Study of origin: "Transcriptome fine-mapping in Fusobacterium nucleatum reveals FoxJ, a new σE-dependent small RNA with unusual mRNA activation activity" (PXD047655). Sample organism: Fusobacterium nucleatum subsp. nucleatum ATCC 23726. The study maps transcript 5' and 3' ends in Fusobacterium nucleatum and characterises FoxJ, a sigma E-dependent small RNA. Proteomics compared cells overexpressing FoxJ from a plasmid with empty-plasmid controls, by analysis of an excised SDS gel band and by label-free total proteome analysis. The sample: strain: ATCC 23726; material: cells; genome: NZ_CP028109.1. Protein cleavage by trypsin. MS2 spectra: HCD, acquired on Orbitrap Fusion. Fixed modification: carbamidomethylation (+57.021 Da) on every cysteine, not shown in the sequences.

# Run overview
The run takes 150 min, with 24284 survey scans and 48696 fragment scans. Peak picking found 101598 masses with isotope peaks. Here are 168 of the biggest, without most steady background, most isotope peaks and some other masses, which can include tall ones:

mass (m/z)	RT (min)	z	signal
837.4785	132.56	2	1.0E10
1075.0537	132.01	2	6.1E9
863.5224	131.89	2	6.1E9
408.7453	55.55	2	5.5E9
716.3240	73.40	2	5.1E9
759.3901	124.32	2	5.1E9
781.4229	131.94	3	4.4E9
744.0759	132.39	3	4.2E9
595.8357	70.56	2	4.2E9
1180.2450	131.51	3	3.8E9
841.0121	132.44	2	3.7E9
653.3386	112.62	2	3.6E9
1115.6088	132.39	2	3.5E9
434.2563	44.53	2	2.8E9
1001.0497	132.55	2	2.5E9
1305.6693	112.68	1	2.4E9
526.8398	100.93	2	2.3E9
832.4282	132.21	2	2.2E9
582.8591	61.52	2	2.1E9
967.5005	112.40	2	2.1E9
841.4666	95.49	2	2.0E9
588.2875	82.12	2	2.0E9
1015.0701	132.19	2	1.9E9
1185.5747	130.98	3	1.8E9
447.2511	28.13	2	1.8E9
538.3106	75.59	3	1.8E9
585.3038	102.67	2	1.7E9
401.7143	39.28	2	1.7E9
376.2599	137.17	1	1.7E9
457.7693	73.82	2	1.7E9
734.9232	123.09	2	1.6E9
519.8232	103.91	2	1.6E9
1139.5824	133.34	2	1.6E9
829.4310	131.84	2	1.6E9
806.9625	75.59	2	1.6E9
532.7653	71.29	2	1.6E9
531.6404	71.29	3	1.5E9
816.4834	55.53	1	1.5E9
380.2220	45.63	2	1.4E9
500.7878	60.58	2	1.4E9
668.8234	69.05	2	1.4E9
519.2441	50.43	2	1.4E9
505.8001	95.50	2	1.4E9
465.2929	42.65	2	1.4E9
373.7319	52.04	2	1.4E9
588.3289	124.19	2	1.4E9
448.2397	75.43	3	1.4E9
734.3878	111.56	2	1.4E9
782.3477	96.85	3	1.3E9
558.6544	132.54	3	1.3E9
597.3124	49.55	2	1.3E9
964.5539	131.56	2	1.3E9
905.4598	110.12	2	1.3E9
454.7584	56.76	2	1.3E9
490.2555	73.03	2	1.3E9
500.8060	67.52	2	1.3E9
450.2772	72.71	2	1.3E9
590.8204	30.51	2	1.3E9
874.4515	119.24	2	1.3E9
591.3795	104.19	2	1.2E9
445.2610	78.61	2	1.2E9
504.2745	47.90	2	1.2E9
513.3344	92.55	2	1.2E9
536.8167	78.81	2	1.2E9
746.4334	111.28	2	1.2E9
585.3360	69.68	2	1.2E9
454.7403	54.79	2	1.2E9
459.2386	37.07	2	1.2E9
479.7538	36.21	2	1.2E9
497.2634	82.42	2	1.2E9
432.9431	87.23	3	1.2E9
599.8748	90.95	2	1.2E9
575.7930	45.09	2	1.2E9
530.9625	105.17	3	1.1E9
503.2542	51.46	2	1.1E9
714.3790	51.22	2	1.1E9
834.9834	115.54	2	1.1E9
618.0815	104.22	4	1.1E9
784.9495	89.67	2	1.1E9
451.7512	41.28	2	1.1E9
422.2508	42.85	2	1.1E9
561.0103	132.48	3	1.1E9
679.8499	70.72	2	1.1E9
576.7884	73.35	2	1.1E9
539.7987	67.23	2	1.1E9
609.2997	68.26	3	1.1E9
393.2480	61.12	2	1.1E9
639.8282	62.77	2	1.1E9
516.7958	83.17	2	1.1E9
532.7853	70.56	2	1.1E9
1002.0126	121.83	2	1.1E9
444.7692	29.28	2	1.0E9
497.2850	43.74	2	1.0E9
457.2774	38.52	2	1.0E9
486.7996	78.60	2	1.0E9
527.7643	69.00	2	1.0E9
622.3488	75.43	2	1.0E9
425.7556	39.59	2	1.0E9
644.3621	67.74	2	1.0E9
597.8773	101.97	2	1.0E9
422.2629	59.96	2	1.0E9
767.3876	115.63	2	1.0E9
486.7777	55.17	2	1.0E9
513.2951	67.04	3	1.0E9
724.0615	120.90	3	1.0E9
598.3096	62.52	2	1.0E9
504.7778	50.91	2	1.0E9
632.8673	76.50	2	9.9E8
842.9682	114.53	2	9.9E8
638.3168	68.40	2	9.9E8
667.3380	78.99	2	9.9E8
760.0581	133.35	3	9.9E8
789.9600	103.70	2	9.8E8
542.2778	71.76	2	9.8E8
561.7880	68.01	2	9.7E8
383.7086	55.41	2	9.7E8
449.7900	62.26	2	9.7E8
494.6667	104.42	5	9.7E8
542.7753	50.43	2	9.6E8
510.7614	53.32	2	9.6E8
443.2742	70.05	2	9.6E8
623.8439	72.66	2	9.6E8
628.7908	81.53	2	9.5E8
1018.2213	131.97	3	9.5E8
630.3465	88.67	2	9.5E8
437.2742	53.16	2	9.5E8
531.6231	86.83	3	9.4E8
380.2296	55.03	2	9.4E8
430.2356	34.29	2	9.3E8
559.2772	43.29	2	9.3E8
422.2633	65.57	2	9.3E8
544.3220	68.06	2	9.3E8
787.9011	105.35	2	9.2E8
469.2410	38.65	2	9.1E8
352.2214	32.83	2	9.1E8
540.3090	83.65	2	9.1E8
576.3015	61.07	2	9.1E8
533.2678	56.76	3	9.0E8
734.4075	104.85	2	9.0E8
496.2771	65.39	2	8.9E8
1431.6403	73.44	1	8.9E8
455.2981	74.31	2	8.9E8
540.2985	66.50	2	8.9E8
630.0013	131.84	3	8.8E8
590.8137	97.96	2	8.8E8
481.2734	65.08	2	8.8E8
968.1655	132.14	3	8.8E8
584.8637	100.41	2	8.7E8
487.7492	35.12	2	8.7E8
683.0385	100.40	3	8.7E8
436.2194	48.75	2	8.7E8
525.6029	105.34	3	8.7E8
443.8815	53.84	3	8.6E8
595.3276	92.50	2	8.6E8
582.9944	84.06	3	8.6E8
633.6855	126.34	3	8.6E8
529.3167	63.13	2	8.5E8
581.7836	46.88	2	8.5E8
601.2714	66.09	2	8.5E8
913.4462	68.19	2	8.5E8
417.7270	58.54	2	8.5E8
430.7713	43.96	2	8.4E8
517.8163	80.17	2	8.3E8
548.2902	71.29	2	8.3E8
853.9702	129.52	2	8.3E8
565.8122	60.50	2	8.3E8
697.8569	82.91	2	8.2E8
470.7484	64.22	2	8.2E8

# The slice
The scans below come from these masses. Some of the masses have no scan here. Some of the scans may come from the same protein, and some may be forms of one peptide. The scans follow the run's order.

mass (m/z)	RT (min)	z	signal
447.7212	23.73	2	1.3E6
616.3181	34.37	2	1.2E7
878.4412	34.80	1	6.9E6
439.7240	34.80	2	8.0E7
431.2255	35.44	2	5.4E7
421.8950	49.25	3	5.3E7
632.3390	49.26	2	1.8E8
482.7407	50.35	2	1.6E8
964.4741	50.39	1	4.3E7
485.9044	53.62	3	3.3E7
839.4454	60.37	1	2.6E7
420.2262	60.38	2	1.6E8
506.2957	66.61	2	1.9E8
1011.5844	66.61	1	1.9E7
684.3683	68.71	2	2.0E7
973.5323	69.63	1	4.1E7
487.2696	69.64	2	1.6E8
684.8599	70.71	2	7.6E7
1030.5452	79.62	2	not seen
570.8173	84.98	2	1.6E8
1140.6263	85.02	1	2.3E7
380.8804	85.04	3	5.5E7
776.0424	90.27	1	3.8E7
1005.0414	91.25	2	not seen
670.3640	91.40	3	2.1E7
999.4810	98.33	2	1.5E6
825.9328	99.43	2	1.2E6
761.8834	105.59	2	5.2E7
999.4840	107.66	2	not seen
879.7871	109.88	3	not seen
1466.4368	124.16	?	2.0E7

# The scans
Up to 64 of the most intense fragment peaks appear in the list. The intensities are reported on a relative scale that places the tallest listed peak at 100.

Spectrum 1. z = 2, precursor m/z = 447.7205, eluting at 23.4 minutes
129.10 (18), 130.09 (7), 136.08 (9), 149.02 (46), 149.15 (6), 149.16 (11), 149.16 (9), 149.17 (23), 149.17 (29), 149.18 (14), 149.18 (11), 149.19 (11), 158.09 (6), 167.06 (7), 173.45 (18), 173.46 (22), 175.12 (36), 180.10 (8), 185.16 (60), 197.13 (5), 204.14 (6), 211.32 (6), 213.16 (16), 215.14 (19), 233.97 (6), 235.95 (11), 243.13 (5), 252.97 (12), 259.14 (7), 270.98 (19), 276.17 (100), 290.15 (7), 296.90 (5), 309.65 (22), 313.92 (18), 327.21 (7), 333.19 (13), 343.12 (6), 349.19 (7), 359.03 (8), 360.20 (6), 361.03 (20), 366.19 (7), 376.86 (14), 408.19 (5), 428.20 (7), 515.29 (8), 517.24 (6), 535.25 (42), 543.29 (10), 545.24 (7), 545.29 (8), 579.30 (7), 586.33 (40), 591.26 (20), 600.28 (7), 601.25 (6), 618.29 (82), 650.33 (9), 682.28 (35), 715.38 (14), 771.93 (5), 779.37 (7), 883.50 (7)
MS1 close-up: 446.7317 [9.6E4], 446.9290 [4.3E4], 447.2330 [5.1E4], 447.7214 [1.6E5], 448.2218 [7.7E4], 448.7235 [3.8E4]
First choice: VIM[Oxidation]GSDTR
ID confidence: 0.95
Not ruled out: nothing close
Labelled peaks:
  175.12 y1
  276.17 y2
  535.25 y5
  682.28 y6
  213.16 b2
  360.20 b3
  158.09 y1-NH3
  259.14 y2-NH3
  517.24 y5-H2O
  618.29 y6-CH4SO
  185.16 a2

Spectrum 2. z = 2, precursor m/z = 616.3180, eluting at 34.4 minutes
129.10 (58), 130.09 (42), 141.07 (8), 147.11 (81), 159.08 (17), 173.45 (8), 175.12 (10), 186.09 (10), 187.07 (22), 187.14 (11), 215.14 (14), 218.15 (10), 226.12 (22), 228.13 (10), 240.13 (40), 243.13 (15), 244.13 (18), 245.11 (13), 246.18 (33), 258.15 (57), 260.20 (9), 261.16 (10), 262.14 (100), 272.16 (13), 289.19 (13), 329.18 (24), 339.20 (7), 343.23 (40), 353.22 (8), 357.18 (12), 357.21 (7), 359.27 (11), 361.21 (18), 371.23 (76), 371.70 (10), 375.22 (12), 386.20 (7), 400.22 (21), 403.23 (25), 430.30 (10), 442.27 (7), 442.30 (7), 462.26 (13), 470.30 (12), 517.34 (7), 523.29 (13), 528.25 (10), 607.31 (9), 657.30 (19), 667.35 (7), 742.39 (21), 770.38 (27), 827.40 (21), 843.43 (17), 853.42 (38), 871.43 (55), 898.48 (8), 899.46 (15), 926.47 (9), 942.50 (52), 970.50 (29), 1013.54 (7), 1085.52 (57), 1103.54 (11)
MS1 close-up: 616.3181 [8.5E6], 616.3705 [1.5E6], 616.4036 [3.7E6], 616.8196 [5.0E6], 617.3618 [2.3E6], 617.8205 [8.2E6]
First choice: GEANRELTVDK
ID confidence: 0.99
Not ruled out: nothing close
Labelled peaks:
  147.11 y1
  262.14 y2
  361.21 y3
  462.26 y4
  523.29 y9 2+
  187.07 b2
  528.25 b5
  657.30 b6
  770.38 b7
  871.43 b8
  970.50 b9
  1085.52 b10
  129.10 y1-H2O
  130.09 y1-NH3
  244.13 y2-H2O
  245.11 y2-NH3
  853.42 b8-H2O
  159.08 a2
  742.39 a7
  843.43 a8
  942.50 a9
  607.31 precursor-H2O 2+
  186.09 internal AN
  187.14 internal LT-CO
  215.14 internal LT
  243.13 internal EL

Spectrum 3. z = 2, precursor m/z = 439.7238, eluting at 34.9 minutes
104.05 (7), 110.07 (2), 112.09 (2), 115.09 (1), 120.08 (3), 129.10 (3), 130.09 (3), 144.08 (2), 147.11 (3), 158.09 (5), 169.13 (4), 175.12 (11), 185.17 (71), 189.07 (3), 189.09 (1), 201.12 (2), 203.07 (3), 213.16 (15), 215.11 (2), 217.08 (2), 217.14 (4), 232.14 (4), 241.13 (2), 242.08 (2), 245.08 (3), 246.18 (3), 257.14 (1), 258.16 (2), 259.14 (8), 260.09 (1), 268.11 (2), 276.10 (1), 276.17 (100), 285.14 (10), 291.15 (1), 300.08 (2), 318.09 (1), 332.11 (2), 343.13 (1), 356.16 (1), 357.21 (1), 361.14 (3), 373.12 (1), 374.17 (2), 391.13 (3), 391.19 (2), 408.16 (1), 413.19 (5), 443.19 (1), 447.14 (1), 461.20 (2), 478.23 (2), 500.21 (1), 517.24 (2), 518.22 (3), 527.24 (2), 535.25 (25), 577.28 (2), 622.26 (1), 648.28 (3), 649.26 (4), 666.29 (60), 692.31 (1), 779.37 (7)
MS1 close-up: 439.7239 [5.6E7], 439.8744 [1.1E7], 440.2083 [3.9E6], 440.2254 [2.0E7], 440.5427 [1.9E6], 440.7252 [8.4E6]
Compared with scan 1, this peptide measures about 15.99 Da lighter. Shared peaks include scan 1's b2, y1, y2 and y5. Shifted by that mass: scan 1's y6 to 666.29.
First choice: VIMGSDTR
ID confidence: 0.99
Not ruled out: nothing close
Labelled peaks:
  175.12 y1
  276.17 y2
  391.19 y3
  478.23 y4
  535.25 y5
  666.29 y6
  779.37 y7
  213.16 b2
  158.09 y1-NH3
  258.16 y2-H2O
  259.14 y2-NH3
  374.17 y3-NH3
  461.20 y4-NH3
  517.24 y5-H2O
  518.22 y5-NH3
  648.28 y6-H2O
  649.26 y6-NH3
  185.17 a2
  189.07 internal MG
  189.09 internal DT-CO
  203.07 internal SD
  217.08 internal DT
  242.08 internal GSD-H2O
  260.09 internal GSD
  276.10 internal MGS
  361.14 internal GSDT
  391.13 internal MGSD
  104.05 immonium M
  112.09 immonium R-NH3

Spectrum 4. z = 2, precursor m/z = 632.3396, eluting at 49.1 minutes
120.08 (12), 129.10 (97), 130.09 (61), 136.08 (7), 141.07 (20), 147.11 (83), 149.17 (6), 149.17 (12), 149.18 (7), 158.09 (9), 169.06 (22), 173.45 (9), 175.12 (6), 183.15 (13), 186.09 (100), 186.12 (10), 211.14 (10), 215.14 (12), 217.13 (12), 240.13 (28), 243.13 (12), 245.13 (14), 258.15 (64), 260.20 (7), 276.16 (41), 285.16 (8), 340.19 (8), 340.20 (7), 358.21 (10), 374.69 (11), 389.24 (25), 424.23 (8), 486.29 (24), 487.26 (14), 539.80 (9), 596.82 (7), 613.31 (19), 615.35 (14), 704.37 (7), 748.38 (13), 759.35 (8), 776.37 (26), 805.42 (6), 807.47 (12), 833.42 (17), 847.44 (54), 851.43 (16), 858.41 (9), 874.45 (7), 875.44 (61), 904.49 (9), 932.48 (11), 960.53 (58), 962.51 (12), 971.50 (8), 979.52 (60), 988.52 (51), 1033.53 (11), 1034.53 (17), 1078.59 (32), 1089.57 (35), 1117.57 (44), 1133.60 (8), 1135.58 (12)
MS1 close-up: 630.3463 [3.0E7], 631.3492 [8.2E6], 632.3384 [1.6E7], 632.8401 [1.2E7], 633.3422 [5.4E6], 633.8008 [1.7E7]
First choice: ANVGDRYVLEK
ID confidence: 0.99
Not ruled out: nothing close
Labelled peaks:
  147.11 y1
  276.16 y2
  389.24 y3
  807.47 y6
  979.52 y8
  1078.59 y9
  539.80 y9 2+
  596.82 y10 2+
  186.09 b2
  285.16 b3
  613.31 b6
  776.37 b7
  875.44 b8
  988.52 b9
  1117.57 b10
  129.10 y1-H2O
  130.09 y1-NH3
  258.15 y2-H2O
  904.49 y7-H2O
  169.06 b2-NH3
  759.35 b7-NH3
  858.41 b8-NH3
  971.50 b9-NH3
  158.09 a2
  748.38 a7
  847.44 a8
  960.53 a9
  1089.57 a10
  215.14 internal LE-CO
  243.13 internal LE
  136.08 immonium Y

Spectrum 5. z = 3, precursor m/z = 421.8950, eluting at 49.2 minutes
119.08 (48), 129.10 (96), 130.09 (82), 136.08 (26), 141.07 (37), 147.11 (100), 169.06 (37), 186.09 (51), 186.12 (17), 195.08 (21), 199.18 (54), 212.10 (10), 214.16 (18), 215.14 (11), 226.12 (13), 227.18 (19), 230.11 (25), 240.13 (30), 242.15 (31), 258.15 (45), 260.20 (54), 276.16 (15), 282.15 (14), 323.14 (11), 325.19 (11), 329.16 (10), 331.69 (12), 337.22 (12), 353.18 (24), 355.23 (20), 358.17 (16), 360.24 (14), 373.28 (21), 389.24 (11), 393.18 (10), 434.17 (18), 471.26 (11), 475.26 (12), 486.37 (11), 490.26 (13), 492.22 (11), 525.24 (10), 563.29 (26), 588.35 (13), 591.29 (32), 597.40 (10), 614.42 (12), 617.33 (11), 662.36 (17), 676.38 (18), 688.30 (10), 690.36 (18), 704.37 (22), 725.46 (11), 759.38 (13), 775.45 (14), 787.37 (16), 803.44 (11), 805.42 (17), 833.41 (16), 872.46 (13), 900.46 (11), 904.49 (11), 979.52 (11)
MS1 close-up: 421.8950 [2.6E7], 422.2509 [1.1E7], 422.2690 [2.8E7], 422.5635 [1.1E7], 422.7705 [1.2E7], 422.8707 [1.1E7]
Same neutral mass as scan 4, in a different charge state and at about the same time. The peaks in common include that scan's b2, y1, y2, y3 and y8.
First choice: ANVGDRYVLEK
ID confidence: 0.99
Not ruled out: nothing close
Labelled peaks:
  147.11 y1
  276.16 y2
  389.24 y3
  979.52 y8
  490.26 y8 2+
  186.09 b2
  129.10 y1-H2O
  130.09 y1-NH3
  258.15 y2-H2O
  904.49 y7-H2O
  169.06 b2-NH3
  329.16 internal GDR
  492.22 internal GDRY
  136.08 immonium Y
Probable second peptide in the scan: TQQIIIK [z=2] - b2 230.11, y2 260.20, b3 358.17, y3 373.28, b4 471.26, y4 486.37, y5 614.42

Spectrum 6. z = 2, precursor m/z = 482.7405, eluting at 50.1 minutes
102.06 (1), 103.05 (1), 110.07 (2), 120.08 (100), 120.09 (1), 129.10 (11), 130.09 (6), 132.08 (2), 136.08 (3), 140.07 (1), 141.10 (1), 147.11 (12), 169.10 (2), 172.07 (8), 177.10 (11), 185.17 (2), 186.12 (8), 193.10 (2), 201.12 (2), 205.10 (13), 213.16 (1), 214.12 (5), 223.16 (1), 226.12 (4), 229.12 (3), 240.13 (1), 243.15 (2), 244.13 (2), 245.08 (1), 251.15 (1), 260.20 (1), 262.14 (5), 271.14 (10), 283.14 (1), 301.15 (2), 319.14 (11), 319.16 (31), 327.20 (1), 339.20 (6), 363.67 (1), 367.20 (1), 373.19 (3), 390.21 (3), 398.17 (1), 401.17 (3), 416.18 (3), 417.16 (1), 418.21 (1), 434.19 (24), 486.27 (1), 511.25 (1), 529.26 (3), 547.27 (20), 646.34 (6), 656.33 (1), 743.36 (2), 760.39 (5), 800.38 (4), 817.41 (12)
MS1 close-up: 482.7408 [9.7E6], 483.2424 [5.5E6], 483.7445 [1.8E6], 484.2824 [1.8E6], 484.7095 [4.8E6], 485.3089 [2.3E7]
First choice: FGNVIDGDK
ID confidence: 0.99
Not ruled out: nothing close
Labelled peaks:
  147.11 y1
  262.14 y2
  319.16 y3
  434.19 y4
  547.27 y5
  646.34 y6
  760.39 y7
  817.41 y8
  205.10 b2
  319.14 b3
  418.21 b4
  129.10 y1-H2O
  130.09 y1-NH3
  244.13 y2-H2O
  301.15 y3-H2O
  416.18 y4-H2O
  417.16 y4-NH3
  529.26 y5-H2O
  743.36 y7-NH3
  800.38 y8-NH3
  177.10 a2
  390.21 a4
  172.07 internal GN
  185.17 internal VI-CO
  186.12 internal NV-CO
  201.12 internal ID-CO
  213.16 internal VI
  214.12 internal NV
  229.12 internal ID
  271.14 internal GNV
  327.20 internal NVI
  401.17 internal IDGD
  120.08 immonium F

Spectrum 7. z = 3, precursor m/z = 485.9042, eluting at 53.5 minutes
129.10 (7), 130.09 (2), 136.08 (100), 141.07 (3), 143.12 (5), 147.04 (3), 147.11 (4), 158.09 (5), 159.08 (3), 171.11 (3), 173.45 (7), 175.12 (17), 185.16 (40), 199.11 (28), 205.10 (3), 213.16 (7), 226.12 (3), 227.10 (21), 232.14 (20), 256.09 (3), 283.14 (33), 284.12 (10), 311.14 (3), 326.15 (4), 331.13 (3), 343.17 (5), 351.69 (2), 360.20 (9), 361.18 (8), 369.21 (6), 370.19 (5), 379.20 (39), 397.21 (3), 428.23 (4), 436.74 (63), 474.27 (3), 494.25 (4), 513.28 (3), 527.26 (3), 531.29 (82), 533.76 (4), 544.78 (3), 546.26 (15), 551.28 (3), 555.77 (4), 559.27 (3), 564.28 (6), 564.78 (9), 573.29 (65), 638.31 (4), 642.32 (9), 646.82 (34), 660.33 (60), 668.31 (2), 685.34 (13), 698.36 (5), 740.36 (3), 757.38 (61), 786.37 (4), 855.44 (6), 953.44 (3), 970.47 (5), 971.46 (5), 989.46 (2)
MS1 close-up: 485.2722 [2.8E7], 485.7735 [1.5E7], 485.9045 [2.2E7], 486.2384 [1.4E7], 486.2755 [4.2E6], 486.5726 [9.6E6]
First choice: YFGTDGIRGEANR
ID confidence: 0.99
Not ruled out: nothing close
Labelled peaks:
  175.12 y1
  360.20 y3
  546.26 y5
  351.69 y6 2+
  436.74 y8 2+
  494.25 y9 2+
  544.78 y10 2+
  573.29 y11 2+
  646.82 y12 2+
  311.14 b2
  158.09 y1-NH3
  343.17 y3-NH3
  685.34 y6-NH3
  855.44 y8-NH3
  428.23 y8-NH3 2+
  970.47 y9-NH3
  564.28 y11-H2O 2+
  564.78 y11-NH3 2+
  638.31 y12-NH3 2+
  283.14 a2
  141.07 internal GT-H2O
  143.12 internal GI-CO
  159.08 internal GT
  171.11 internal GI
  205.10 internal FG
  331.13 internal GTDG
  136.08 immonium Y
Probable second peptide in the scan: LVPEGIEGR [z=2] - b2 213.16, y2 232.14, y3 361.18, y4 474.27, y5 531.29, y6 660.33, y7 757.38

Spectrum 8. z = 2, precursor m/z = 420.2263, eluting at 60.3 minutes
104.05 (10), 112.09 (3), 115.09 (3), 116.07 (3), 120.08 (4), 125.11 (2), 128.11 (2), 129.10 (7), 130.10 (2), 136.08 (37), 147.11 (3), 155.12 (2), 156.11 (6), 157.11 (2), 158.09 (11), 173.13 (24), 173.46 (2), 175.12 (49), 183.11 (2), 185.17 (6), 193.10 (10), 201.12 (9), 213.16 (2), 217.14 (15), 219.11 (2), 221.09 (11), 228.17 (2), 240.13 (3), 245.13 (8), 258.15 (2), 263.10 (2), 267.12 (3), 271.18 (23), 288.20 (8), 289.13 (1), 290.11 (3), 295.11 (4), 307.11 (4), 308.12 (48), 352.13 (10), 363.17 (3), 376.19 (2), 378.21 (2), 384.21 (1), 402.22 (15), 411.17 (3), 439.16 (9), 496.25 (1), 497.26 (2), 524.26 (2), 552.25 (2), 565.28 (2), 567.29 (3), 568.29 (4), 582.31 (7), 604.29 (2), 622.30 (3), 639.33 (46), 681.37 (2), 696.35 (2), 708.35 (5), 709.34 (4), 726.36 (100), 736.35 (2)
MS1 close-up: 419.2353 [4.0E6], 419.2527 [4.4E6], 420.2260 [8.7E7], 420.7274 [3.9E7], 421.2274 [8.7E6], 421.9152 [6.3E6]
First choice: ISGYMLR
ID confidence: 0.98
Not ruled out: nothing close
Labelled peaks:
  175.12 y1
  288.20 y2
  582.31 y4
  639.33 y5
  726.36 y6
  201.12 b2
  258.15 b3
  552.25 b5
  157.11 y1-H2O
  158.09 y1-NH3
  271.18 y2-NH3
  402.22 y3-NH3
  565.28 y4-NH3
  622.30 y5-NH3
  708.35 y6-H2O
  709.34 y6-NH3
  183.11 b2-H2O
  240.13 b3-H2O
  173.13 a2
  524.26 a5
  193.10 internal GY-CO
  217.14 internal ML-CO
  221.09 internal GY
  245.13 internal ML
  267.12 internal YM-CO
  290.11 internal SGY-H2O
  295.11 internal YM
  308.12 internal SGY
  352.13 internal GYM
  439.16 internal SGYM
  104.05 immonium M
  112.09 immonium R-NH3
  136.08 immonium Y

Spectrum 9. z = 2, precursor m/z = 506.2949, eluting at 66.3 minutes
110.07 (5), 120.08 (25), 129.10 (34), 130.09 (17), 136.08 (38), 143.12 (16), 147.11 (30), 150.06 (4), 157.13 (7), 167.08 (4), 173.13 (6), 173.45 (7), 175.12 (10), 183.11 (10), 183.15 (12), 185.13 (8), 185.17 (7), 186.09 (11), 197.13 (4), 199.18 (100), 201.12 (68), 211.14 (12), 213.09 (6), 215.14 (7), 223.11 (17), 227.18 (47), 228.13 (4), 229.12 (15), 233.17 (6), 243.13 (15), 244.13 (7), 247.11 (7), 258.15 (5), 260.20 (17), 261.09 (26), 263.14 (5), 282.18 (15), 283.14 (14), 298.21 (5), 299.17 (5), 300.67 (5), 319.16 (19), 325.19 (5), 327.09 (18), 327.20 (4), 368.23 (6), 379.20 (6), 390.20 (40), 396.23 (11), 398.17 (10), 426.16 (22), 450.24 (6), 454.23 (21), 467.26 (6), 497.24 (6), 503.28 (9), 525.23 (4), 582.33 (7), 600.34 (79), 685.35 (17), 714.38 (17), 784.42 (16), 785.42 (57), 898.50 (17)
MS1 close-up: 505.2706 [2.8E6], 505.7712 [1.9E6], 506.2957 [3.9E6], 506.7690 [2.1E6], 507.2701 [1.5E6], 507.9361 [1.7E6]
First choice: ILANPLAGDK
ID confidence: 0.99
Not ruled out: nothing close
Labelled peaks:
  147.11 y1
  319.16 y3
  390.20 y4
  503.28 y5
  600.34 y6
  300.67 y6 2+
  714.38 y7
  785.42 y8
  898.50 y9
  227.18 b2
  298.21 b3
  129.10 y1-H2O
  130.09 y1-NH3
  244.13 y2-H2O
  582.33 y6-H2O
  199.18 a2
  157.13 internal LA-CO
  183.15 internal PL-CO
  185.13 internal LA
  186.09 internal AN
  211.14 internal PL
  282.18 internal PLA
  283.14 internal ANP
  299.17 internal LAN
  325.19 internal NPL
  396.23 internal LANP
  454.23 internal PLAGD

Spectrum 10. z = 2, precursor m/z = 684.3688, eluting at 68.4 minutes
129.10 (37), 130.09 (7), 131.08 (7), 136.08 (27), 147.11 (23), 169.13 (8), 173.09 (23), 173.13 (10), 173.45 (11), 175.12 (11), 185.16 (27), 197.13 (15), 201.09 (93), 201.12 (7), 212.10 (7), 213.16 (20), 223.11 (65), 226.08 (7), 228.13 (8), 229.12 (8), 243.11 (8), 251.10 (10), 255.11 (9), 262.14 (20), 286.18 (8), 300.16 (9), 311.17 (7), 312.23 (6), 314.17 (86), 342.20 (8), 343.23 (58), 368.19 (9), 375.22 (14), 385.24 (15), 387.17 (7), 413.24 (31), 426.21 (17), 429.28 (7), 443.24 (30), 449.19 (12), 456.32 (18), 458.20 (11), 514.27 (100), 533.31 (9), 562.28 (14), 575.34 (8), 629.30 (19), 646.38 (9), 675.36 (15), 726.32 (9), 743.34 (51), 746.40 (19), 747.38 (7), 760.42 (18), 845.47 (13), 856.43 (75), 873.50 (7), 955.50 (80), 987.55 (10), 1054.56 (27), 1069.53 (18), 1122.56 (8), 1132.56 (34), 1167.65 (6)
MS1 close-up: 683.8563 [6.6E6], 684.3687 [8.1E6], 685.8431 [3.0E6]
First choice: AELVVINDAPNGR
ID confidence: 0.99
Not ruled out: nothing close
Labelled peaks:
  175.12 y1
  443.24 y4
  514.27 y5
  629.30 y6
  743.34 y7
  856.43 y8
  955.50 y9
  1054.56 y10
  1167.65 y11
  201.09 b2
  314.17 b3
  413.24 b4
  426.21 y4-NH3
  726.32 y7-NH3
  173.09 a2
  286.18 a3
  385.24 a4
  675.36 precursor-H2O 2+
  185.16 internal LV-CO
  212.10 internal PN
  213.16 internal LV
  228.13 internal IN
  312.23 internal LVV
  342.20 internal ELV
Probable second peptide in the scan: SYQNINASIIDK [z=2] - y1 147.11, b2 251.10, y2 262.14, y3 375.22, y5 575.34, y6 646.38, y7 760.42, y8 873.50, y9 987.55

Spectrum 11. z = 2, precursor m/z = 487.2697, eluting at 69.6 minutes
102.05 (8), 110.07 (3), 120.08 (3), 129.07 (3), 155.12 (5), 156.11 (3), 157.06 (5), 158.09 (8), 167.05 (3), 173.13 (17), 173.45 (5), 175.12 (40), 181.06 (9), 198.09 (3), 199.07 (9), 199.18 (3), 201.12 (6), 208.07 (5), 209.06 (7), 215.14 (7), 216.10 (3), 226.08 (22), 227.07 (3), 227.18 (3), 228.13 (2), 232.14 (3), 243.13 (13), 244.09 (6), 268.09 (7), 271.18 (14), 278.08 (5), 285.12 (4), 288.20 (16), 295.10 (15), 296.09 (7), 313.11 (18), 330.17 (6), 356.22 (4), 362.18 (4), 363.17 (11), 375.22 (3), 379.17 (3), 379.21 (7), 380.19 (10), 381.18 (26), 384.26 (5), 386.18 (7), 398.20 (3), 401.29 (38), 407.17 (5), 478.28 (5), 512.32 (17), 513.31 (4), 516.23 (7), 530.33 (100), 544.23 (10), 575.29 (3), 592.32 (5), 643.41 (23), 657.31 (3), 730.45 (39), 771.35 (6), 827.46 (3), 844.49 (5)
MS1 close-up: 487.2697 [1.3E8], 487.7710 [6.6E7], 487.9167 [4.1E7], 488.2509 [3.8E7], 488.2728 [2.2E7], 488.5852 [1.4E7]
First choice: ENSIELLR
ID confidence: 0.99
Not ruled out: nothing close
Labelled peaks:
  175.12 y1
  288.20 y2
  401.29 y3
  530.33 y4
  643.41 y5
  730.45 y6
  844.49 y7
  244.09 b2
  158.09 y1-NH3
  271.18 y2-NH3
  384.26 y3-NH3
  512.32 y4-H2O
  513.31 y4-NH3
  827.46 y7-NH3
  226.08 b2-H2O
  227.07 b2-NH3
  313.11 b3-H2O
  102.05 a1
  216.10 a2
  173.13 internal SI-CO
  199.18 internal LL-CO
  201.12 internal SI
  215.14 internal IE-CO
  227.18 internal LL
  243.13 internal IE
  330.17 internal SIE
  356.22 internal IEL

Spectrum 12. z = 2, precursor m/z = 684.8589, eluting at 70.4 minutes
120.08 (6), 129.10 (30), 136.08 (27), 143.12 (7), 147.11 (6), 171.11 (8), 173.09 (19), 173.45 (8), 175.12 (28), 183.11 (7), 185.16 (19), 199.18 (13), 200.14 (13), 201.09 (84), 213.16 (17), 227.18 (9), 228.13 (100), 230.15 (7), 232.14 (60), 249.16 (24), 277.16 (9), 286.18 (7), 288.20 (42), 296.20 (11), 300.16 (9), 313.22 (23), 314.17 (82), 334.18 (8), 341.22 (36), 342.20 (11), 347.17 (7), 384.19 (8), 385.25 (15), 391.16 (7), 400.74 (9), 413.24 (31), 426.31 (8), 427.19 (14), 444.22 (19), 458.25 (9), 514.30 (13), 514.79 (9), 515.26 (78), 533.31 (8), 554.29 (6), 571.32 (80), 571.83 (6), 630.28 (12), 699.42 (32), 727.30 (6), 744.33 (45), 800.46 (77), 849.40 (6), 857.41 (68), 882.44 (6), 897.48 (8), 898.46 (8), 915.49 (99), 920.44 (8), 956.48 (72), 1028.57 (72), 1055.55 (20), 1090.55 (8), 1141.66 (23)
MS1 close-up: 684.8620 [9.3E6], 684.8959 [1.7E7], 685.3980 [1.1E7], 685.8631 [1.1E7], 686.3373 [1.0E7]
Relative to scan 10, this peptide measures about 0.98 Da heavier. Shared peaks include scan 10's b2, b3, b4 and y1. Moved by the same mass: scan 10's y4 to 444.22, y5 to 515.26, y6 to 630.28, y7 to 744.33, y8 to 857.41.
First choice: AELVVINDAPN[Deamidated]GR
ID confidence: 0.99
Not ruled out: nothing close
Labelled peaks:
  175.12 y1
  232.14 y2
  347.17 y3
  444.22 y4
  515.26 y5
  630.28 y6
  744.33 y7
  857.41 y8
  956.48 y9
  1055.55 y10
  201.09 b2
  314.17 b3
  413.24 b4
  427.19 y4-NH3
  727.30 y7-NH3
  173.09 a2
  286.18 a3
  385.25 a4
  185.16 internal LV-CO
  200.14 internal IN-CO
  213.16 internal LV
  228.13 internal IN
  342.20 internal ELV

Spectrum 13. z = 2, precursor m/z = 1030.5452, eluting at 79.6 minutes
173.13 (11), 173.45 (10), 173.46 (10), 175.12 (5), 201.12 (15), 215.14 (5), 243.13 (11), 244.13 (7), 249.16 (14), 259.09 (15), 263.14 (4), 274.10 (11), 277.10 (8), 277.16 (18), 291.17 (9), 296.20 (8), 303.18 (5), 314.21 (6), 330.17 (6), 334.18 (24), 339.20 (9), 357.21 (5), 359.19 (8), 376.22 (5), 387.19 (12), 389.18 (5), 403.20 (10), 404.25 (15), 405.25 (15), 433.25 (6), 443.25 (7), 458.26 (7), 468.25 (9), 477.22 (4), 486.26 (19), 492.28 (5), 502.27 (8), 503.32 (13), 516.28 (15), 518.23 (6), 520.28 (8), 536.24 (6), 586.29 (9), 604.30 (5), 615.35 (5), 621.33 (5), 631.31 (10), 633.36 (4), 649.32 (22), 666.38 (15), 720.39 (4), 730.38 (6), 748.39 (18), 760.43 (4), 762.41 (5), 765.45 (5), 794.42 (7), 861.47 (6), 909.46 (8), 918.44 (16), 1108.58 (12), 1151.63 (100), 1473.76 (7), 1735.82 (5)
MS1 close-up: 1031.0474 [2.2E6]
First choice: unknown

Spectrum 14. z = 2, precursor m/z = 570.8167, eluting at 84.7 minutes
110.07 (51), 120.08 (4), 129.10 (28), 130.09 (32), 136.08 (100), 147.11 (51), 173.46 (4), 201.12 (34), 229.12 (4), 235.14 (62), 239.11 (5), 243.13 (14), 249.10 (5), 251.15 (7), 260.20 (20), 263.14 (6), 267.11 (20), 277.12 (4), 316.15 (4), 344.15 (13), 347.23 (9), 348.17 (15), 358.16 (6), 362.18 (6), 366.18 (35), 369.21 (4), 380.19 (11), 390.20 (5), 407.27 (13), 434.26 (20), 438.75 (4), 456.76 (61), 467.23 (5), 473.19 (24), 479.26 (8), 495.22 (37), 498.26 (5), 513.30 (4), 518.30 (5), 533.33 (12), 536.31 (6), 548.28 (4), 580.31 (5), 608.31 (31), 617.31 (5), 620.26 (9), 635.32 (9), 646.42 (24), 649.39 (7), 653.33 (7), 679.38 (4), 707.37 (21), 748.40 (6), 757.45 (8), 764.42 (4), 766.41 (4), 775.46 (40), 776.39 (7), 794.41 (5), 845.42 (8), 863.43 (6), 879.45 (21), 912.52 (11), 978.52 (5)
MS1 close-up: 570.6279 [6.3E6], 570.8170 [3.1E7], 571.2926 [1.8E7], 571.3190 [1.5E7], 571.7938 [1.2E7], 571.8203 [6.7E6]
First choice: DLHELVSSIK
ID confidence: 0.99
Not ruled out: nothing close
Labelled peaks:
  147.11 y1
  260.20 y2
  347.23 y3
  434.26 y4
  533.33 y5
  646.42 y6
  775.46 y7
  912.52 y8
  456.76 y8 2+
  513.30 y9 2+
  229.12 b2
  366.18 b3
  495.22 b4
  608.31 b5
  707.37 b6
  794.41 b7
  129.10 y1-H2O
  130.09 y1-NH3
  757.45 y7-H2O
  348.17 b3-H2O
  776.39 b7-H2O
  863.43 b8-H2O
  201.12 a2
  467.23 a4
  580.31 a5
  679.38 a6
  766.41 a7
  239.11 internal HE-CO
  243.13 internal EL
  249.10 internal HE-H2O
  251.15 internal LH
  267.11 internal HE
  362.18 internal LHE-H2O
  380.19 internal LHE
  479.26 internal HELV
  110.07 immonium H
Probable second peptide in the scan: YVDDIEFIK [z=2] - b2 263.14, y3 407.27, y4 536.31, y5 649.39, y6 764.42, y7 879.45, y8 978.52

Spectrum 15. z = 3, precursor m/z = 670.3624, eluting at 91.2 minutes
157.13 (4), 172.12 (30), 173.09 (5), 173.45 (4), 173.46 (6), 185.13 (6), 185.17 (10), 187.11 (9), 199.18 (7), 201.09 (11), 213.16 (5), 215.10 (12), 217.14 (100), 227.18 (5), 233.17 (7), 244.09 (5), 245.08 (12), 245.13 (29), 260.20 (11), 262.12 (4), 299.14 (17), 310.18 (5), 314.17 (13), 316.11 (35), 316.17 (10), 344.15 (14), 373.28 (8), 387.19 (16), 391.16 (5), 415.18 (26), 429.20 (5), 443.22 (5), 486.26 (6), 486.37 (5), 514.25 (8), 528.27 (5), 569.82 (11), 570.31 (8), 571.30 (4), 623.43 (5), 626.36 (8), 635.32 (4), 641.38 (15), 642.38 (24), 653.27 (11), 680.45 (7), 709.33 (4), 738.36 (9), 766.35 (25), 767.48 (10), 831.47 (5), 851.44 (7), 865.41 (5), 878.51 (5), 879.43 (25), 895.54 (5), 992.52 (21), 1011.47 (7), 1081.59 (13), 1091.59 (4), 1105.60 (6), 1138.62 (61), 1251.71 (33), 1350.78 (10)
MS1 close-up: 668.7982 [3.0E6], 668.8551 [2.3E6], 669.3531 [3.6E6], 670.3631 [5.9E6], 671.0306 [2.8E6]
First choice: MLAEDVVIGGEQSGHIILK
ID confidence: 0.50
Not ruled out: MIAEDVVIGGEQSGHIILK - 0.50
Labelled peaks (best match):
  260.20 y2
  373.28 y3
  486.37 y4
  623.43 y5
  680.45 y6
  767.48 y7
  895.54 y8
  1081.59 y10
  1138.62 y11
  569.82 y11 2+
  1251.71 y12
  626.36 y12 2+
  1350.78 y13
  245.13 b2
  316.17 b3
  878.51 y8-NH3
  217.14 a2
  157.13 internal LA-CO
  173.09 internal AE-CO
  185.13 internal LA
  185.17 internal VI-CO
  187.11 internal DV-CO
  199.18 internal II-CO
  201.09 internal AE
  213.16 internal VI
  215.10 internal DV
  227.18 internal II
  244.09 internal GGE
  245.08 internal ED
  314.17 internal LAE
  316.11 internal AED
  344.15 internal EDV
  415.18 internal AEDV
  429.20 internal LAED
  443.22 internal EDVV

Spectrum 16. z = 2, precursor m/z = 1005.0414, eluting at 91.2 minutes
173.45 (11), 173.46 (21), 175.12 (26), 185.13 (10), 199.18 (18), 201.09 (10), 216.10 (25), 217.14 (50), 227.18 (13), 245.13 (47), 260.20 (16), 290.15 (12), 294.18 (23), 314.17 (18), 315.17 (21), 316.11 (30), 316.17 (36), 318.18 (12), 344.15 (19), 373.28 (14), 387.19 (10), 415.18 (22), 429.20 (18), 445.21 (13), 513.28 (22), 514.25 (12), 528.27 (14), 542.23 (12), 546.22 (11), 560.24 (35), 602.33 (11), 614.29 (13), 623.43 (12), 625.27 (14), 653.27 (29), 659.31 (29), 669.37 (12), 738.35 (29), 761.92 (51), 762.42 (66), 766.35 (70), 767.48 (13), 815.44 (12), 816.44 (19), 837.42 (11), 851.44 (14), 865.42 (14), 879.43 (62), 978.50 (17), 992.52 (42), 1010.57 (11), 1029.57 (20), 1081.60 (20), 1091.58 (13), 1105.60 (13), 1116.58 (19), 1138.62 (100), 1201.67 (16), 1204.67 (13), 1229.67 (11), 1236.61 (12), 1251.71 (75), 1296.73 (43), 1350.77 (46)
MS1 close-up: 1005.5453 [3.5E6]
First choice: MLAEDVVIGGEQSGHIILK
ID confidence: 0.50
Not ruled out: MIAEDVVIGGEQSGHIILK - 0.50
Labelled peaks (best match):
  260.20 y2
  373.28 y3
  623.43 y5
  767.48 y7
  1081.60 y10
  1138.62 y11
  1251.71 y12
  1350.77 y13
  245.13 b2
  316.17 b3
  445.21 b4
  560.24 b5
  659.31 b6
  542.23 b5-H2O
  217.14 a2
  314.17 internal LAE
  316.11 internal AED
  344.15 internal EDV
  415.18 internal AEDV
  429.20 internal LAED

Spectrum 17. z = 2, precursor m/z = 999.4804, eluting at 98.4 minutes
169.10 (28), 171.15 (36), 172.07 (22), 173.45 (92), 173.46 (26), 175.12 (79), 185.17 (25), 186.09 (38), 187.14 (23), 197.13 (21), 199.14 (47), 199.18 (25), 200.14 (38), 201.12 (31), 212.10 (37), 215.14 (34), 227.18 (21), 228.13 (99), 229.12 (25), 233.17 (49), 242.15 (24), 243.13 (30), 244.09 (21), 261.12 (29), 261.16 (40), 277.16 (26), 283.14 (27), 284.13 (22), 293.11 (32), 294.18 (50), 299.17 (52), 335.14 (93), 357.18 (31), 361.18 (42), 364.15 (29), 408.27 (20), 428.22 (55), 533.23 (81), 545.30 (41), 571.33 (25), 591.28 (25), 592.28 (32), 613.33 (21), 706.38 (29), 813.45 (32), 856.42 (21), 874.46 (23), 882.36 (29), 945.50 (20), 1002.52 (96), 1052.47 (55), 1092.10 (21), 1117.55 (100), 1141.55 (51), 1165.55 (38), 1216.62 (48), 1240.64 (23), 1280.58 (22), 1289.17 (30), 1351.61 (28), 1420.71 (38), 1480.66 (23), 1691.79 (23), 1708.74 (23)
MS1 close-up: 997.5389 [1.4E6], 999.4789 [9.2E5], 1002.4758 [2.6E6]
First choice: VVVGYEADLGLAYDGDADR
ID confidence: 0.99
Not ruled out: nothing close
Labelled peaks:
  175.12 y1
  361.18 y3
  533.23 y5
  882.36 y8
  1052.47 y10
  1165.55 y11
  1280.58 y12
  1351.61 y13
  1480.66 y14
  199.14 b2
  171.15 a2

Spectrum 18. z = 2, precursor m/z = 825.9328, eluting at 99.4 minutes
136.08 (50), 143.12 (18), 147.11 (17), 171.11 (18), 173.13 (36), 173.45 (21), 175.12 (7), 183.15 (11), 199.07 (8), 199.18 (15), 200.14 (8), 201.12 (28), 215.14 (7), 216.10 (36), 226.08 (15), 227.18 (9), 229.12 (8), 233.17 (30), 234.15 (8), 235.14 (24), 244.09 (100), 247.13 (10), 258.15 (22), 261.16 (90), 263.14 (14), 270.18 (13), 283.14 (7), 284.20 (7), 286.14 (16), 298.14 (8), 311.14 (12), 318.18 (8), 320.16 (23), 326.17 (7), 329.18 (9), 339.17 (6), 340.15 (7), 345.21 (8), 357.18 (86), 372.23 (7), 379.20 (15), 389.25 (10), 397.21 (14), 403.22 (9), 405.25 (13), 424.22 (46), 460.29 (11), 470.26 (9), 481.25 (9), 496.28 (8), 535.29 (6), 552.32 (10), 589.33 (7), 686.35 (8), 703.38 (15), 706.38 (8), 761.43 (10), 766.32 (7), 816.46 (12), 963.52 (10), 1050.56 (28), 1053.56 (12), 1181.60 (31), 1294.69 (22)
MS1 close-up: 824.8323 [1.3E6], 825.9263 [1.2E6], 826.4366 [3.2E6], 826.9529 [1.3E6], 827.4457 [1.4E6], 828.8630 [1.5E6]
First choice: NEIIMSFINEANKK
ID confidence: 0.99
Not ruled out: nothing close
Labelled peaks:
  147.11 y1
  389.25 y3
  460.29 y4
  589.33 y5
  703.38 y6
  816.46 y7
  963.52 y8
  1050.56 y9
  1181.60 y10
  1294.69 y11
  244.09 b2
  357.18 b3
  470.26 b4
  372.23 y3-NH3
  686.35 y6-NH3
  226.08 b2-H2O
  339.17 b3-H2O
  340.15 b3-NH3
  216.10 a2
  329.18 a3

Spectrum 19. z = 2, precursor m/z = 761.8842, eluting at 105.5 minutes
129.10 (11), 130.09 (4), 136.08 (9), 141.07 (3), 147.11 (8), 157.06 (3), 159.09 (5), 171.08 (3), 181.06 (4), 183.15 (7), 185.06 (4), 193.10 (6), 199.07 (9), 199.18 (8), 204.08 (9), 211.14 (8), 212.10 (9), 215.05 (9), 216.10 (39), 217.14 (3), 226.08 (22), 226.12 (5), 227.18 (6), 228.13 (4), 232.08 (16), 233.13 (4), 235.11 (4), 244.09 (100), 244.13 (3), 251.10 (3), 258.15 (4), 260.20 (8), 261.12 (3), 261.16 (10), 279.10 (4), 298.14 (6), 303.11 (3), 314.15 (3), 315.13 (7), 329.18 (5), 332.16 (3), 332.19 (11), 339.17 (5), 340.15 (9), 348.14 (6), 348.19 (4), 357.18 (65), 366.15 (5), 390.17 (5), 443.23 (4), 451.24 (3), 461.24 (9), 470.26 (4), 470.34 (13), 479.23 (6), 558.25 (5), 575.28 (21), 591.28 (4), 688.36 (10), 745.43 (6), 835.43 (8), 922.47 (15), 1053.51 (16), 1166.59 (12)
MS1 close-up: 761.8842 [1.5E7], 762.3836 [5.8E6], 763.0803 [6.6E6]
Relative to scan 18, the neutral mass is about 128.10 Da lighter. The peaks in common include scan 18's b2, b3, b4 and y1. Moved by the same mass: that scan's y3 to 261.16 (y2 here), y4 to 332.19 (y3 here), y5 to 461.24 (y4 here), y6 to 575.28 (y5 here), y7 to 688.36 (y6 here).
First choice: NEIIMSFINEANK
ID confidence: 0.99
Not ruled out: nothing close
Labelled peaks:
  147.11 y1
  261.16 y2
  332.19 y3
  461.24 y4
  575.28 y5
  688.36 y6
  835.43 y7
  922.47 y8
  1053.51 y9
  1166.59 y10
  244.09 b2
  357.18 b3
  470.26 b4
  129.10 y1-H2O
  130.09 y1-NH3
  244.13 y2-NH3
  443.23 y4-H2O
  558.25 y5-NH3
  226.08 b2-H2O
  339.17 b3-H2O
  340.15 b3-NH3
  216.10 a2
  329.18 a3
  199.18 internal II-CO
  227.18 internal II
  228.13 internal IN
  235.11 internal SF
  314.15 internal IMS-H2O
  315.13 internal NEA
  332.16 internal IMS
  348.14 internal MSF-H2O
  348.19 internal SFI
  366.15 internal MSF
  479.23 internal IMSF

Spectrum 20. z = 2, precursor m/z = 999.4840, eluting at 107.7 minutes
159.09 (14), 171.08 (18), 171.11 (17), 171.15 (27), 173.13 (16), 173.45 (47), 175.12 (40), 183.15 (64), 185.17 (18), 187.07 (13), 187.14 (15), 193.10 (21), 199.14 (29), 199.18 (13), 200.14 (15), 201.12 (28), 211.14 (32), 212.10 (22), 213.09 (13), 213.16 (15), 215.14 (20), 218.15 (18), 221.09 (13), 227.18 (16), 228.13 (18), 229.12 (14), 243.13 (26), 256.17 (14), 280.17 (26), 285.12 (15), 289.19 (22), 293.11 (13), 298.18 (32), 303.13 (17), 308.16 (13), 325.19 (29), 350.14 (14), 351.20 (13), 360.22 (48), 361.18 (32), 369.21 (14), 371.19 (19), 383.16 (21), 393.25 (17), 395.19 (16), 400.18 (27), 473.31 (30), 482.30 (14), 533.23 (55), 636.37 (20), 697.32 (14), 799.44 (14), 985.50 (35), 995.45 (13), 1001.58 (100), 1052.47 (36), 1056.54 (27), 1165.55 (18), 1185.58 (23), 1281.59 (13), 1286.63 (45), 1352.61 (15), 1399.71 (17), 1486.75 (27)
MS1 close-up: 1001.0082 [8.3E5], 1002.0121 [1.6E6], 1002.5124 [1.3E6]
The same precursor as scan 17, but 9 min later. Recurring here: that scan's b2, y1, y3, y5, y10 and y11.
First choice: VVVGYEADLGLAYDGDADR
ID confidence: 0.90
Not ruled out: nothing close
Labelled peaks:
  175.12 y1
  361.18 y3
  533.23 y5
  995.45 y9
  1052.47 y10
  1165.55 y11
  199.14 b2
  985.50 b10-H2O
  171.15 a2
Probable second peptide in the scan: STNPISLTEAGEYYIAAAK [z=2] - y2 218.15, y3 289.19, b3 303.13, y4 360.22, b4 400.18, y5 473.31, y6 636.37, y7 799.44, y10 1056.54, y11 1185.58, y12 1286.63, y13 1399.71, y14 1486.75

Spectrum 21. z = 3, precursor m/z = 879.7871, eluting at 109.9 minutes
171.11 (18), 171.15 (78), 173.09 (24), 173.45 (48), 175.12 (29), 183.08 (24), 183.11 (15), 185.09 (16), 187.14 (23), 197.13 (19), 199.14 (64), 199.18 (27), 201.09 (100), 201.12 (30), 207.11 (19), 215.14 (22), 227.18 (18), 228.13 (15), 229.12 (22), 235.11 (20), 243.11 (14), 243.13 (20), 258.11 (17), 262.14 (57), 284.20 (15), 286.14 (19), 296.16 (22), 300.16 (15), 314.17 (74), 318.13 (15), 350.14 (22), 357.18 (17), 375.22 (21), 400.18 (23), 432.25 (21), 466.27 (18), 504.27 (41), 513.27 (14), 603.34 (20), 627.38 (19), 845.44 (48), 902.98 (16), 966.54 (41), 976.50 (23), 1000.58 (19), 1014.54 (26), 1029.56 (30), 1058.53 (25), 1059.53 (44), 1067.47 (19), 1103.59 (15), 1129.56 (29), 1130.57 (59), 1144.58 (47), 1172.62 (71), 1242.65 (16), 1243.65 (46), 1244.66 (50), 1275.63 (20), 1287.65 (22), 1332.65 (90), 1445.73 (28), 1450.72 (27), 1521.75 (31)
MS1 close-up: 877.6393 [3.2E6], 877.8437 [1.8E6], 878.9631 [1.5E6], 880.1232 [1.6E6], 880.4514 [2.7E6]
Against scan 20, the neutral mass is about 639.39 Da heavier. The peaks in common include that scan's b2. Shifted by that mass: that scan's y3 to 1000.58 (y9 here), y5 to 1172.62 (y11 here).
First choice: VVVGYEADLGLAYDGDADRLIAVDK
ID confidence: 0.90
Not ruled out: nothing close
Labelled peaks:
  262.14 y2
  432.25 y4
  1000.58 y9
  1172.62 y11
  1287.65 y12
  1450.72 y13
  1521.75 y14
  902.98 y17 2+
  199.14 b2
  1130.57 b22-NH3 2+
  171.15 a2
  284.20 internal LGL
  286.14 internal DLG
  300.16 internal ADL
  350.14 internal GYE
  357.18 internal ADLG
Probable second peptide in the scan: EAGTNNPVMLLDEIDK [z=2] - b2 201.09, b3 258.11, y3 375.22, y4 504.27, y8 976.50

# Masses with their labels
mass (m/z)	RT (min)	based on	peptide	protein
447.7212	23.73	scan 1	VIM[Oxidation]GSDTR	glmM
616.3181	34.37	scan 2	GEANRELTVDK	glmM
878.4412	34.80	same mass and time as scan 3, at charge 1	VIMGSDTR	glmM
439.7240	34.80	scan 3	VIMGSDTR	glmM
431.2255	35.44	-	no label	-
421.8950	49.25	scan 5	ANVGDRYVLEK	glmM
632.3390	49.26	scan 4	ANVGDRYVLEK	glmM
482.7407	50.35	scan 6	FGNVIDGDK	glmM
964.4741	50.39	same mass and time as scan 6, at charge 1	FGNVIDGDK	glmM
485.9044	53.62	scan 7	YFGTDGIRGEANR	glmM
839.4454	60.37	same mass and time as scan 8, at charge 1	ISGYMLR	glmM
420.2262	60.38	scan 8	ISGYMLR	glmM
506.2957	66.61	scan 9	ILANPLAGDK	glmM
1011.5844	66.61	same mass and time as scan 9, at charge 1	ILANPLAGDK	glmM
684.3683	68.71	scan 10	AELVVINDAPNGR	glmM
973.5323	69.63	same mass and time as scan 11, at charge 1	ENSIELLR	glmM
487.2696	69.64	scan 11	ENSIELLR	glmM
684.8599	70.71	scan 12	AELVVINDAPN[Deamidated]GR	glmM
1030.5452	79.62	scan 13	no label	-
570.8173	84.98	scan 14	DLHELVSSIK	glmM
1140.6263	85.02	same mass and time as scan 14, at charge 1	DLHELVSSIK	glmM
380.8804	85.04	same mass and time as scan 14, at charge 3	DLHELVSSIK	glmM
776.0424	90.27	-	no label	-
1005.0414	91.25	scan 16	MLAEDVVIGGEQSGHIILK (I or L uncertain)	glmM
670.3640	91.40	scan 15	MLAEDVVIGGEQSGHIILK (I or L uncertain)	glmM
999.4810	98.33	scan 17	VVVGYEADLGLAYDGDADR	glmM
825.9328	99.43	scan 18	NEIIMSFINEANKK	glmM
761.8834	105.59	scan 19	NEIIMSFINEANK	glmM
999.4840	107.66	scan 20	VVVGYEADLGLAYDGDADR	glmM
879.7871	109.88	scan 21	VVVGYEADLGLAYDGDADRLIAVDK	glmM
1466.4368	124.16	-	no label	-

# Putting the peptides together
- Scans 1, 2, 3, 4, 5, 6, 7, 8, 9, 10, 11, 12, 14, 15, 16, 17, 18, 19, 20 and 21: 15 peptides of Phosphoglucosamine mutase (glmM, Q8R6A7). These scans cover residues 4-22, 46-60, 140-149, 202-214, 231-264, 300-337, 362-371 and 393-406 of its 452 residues.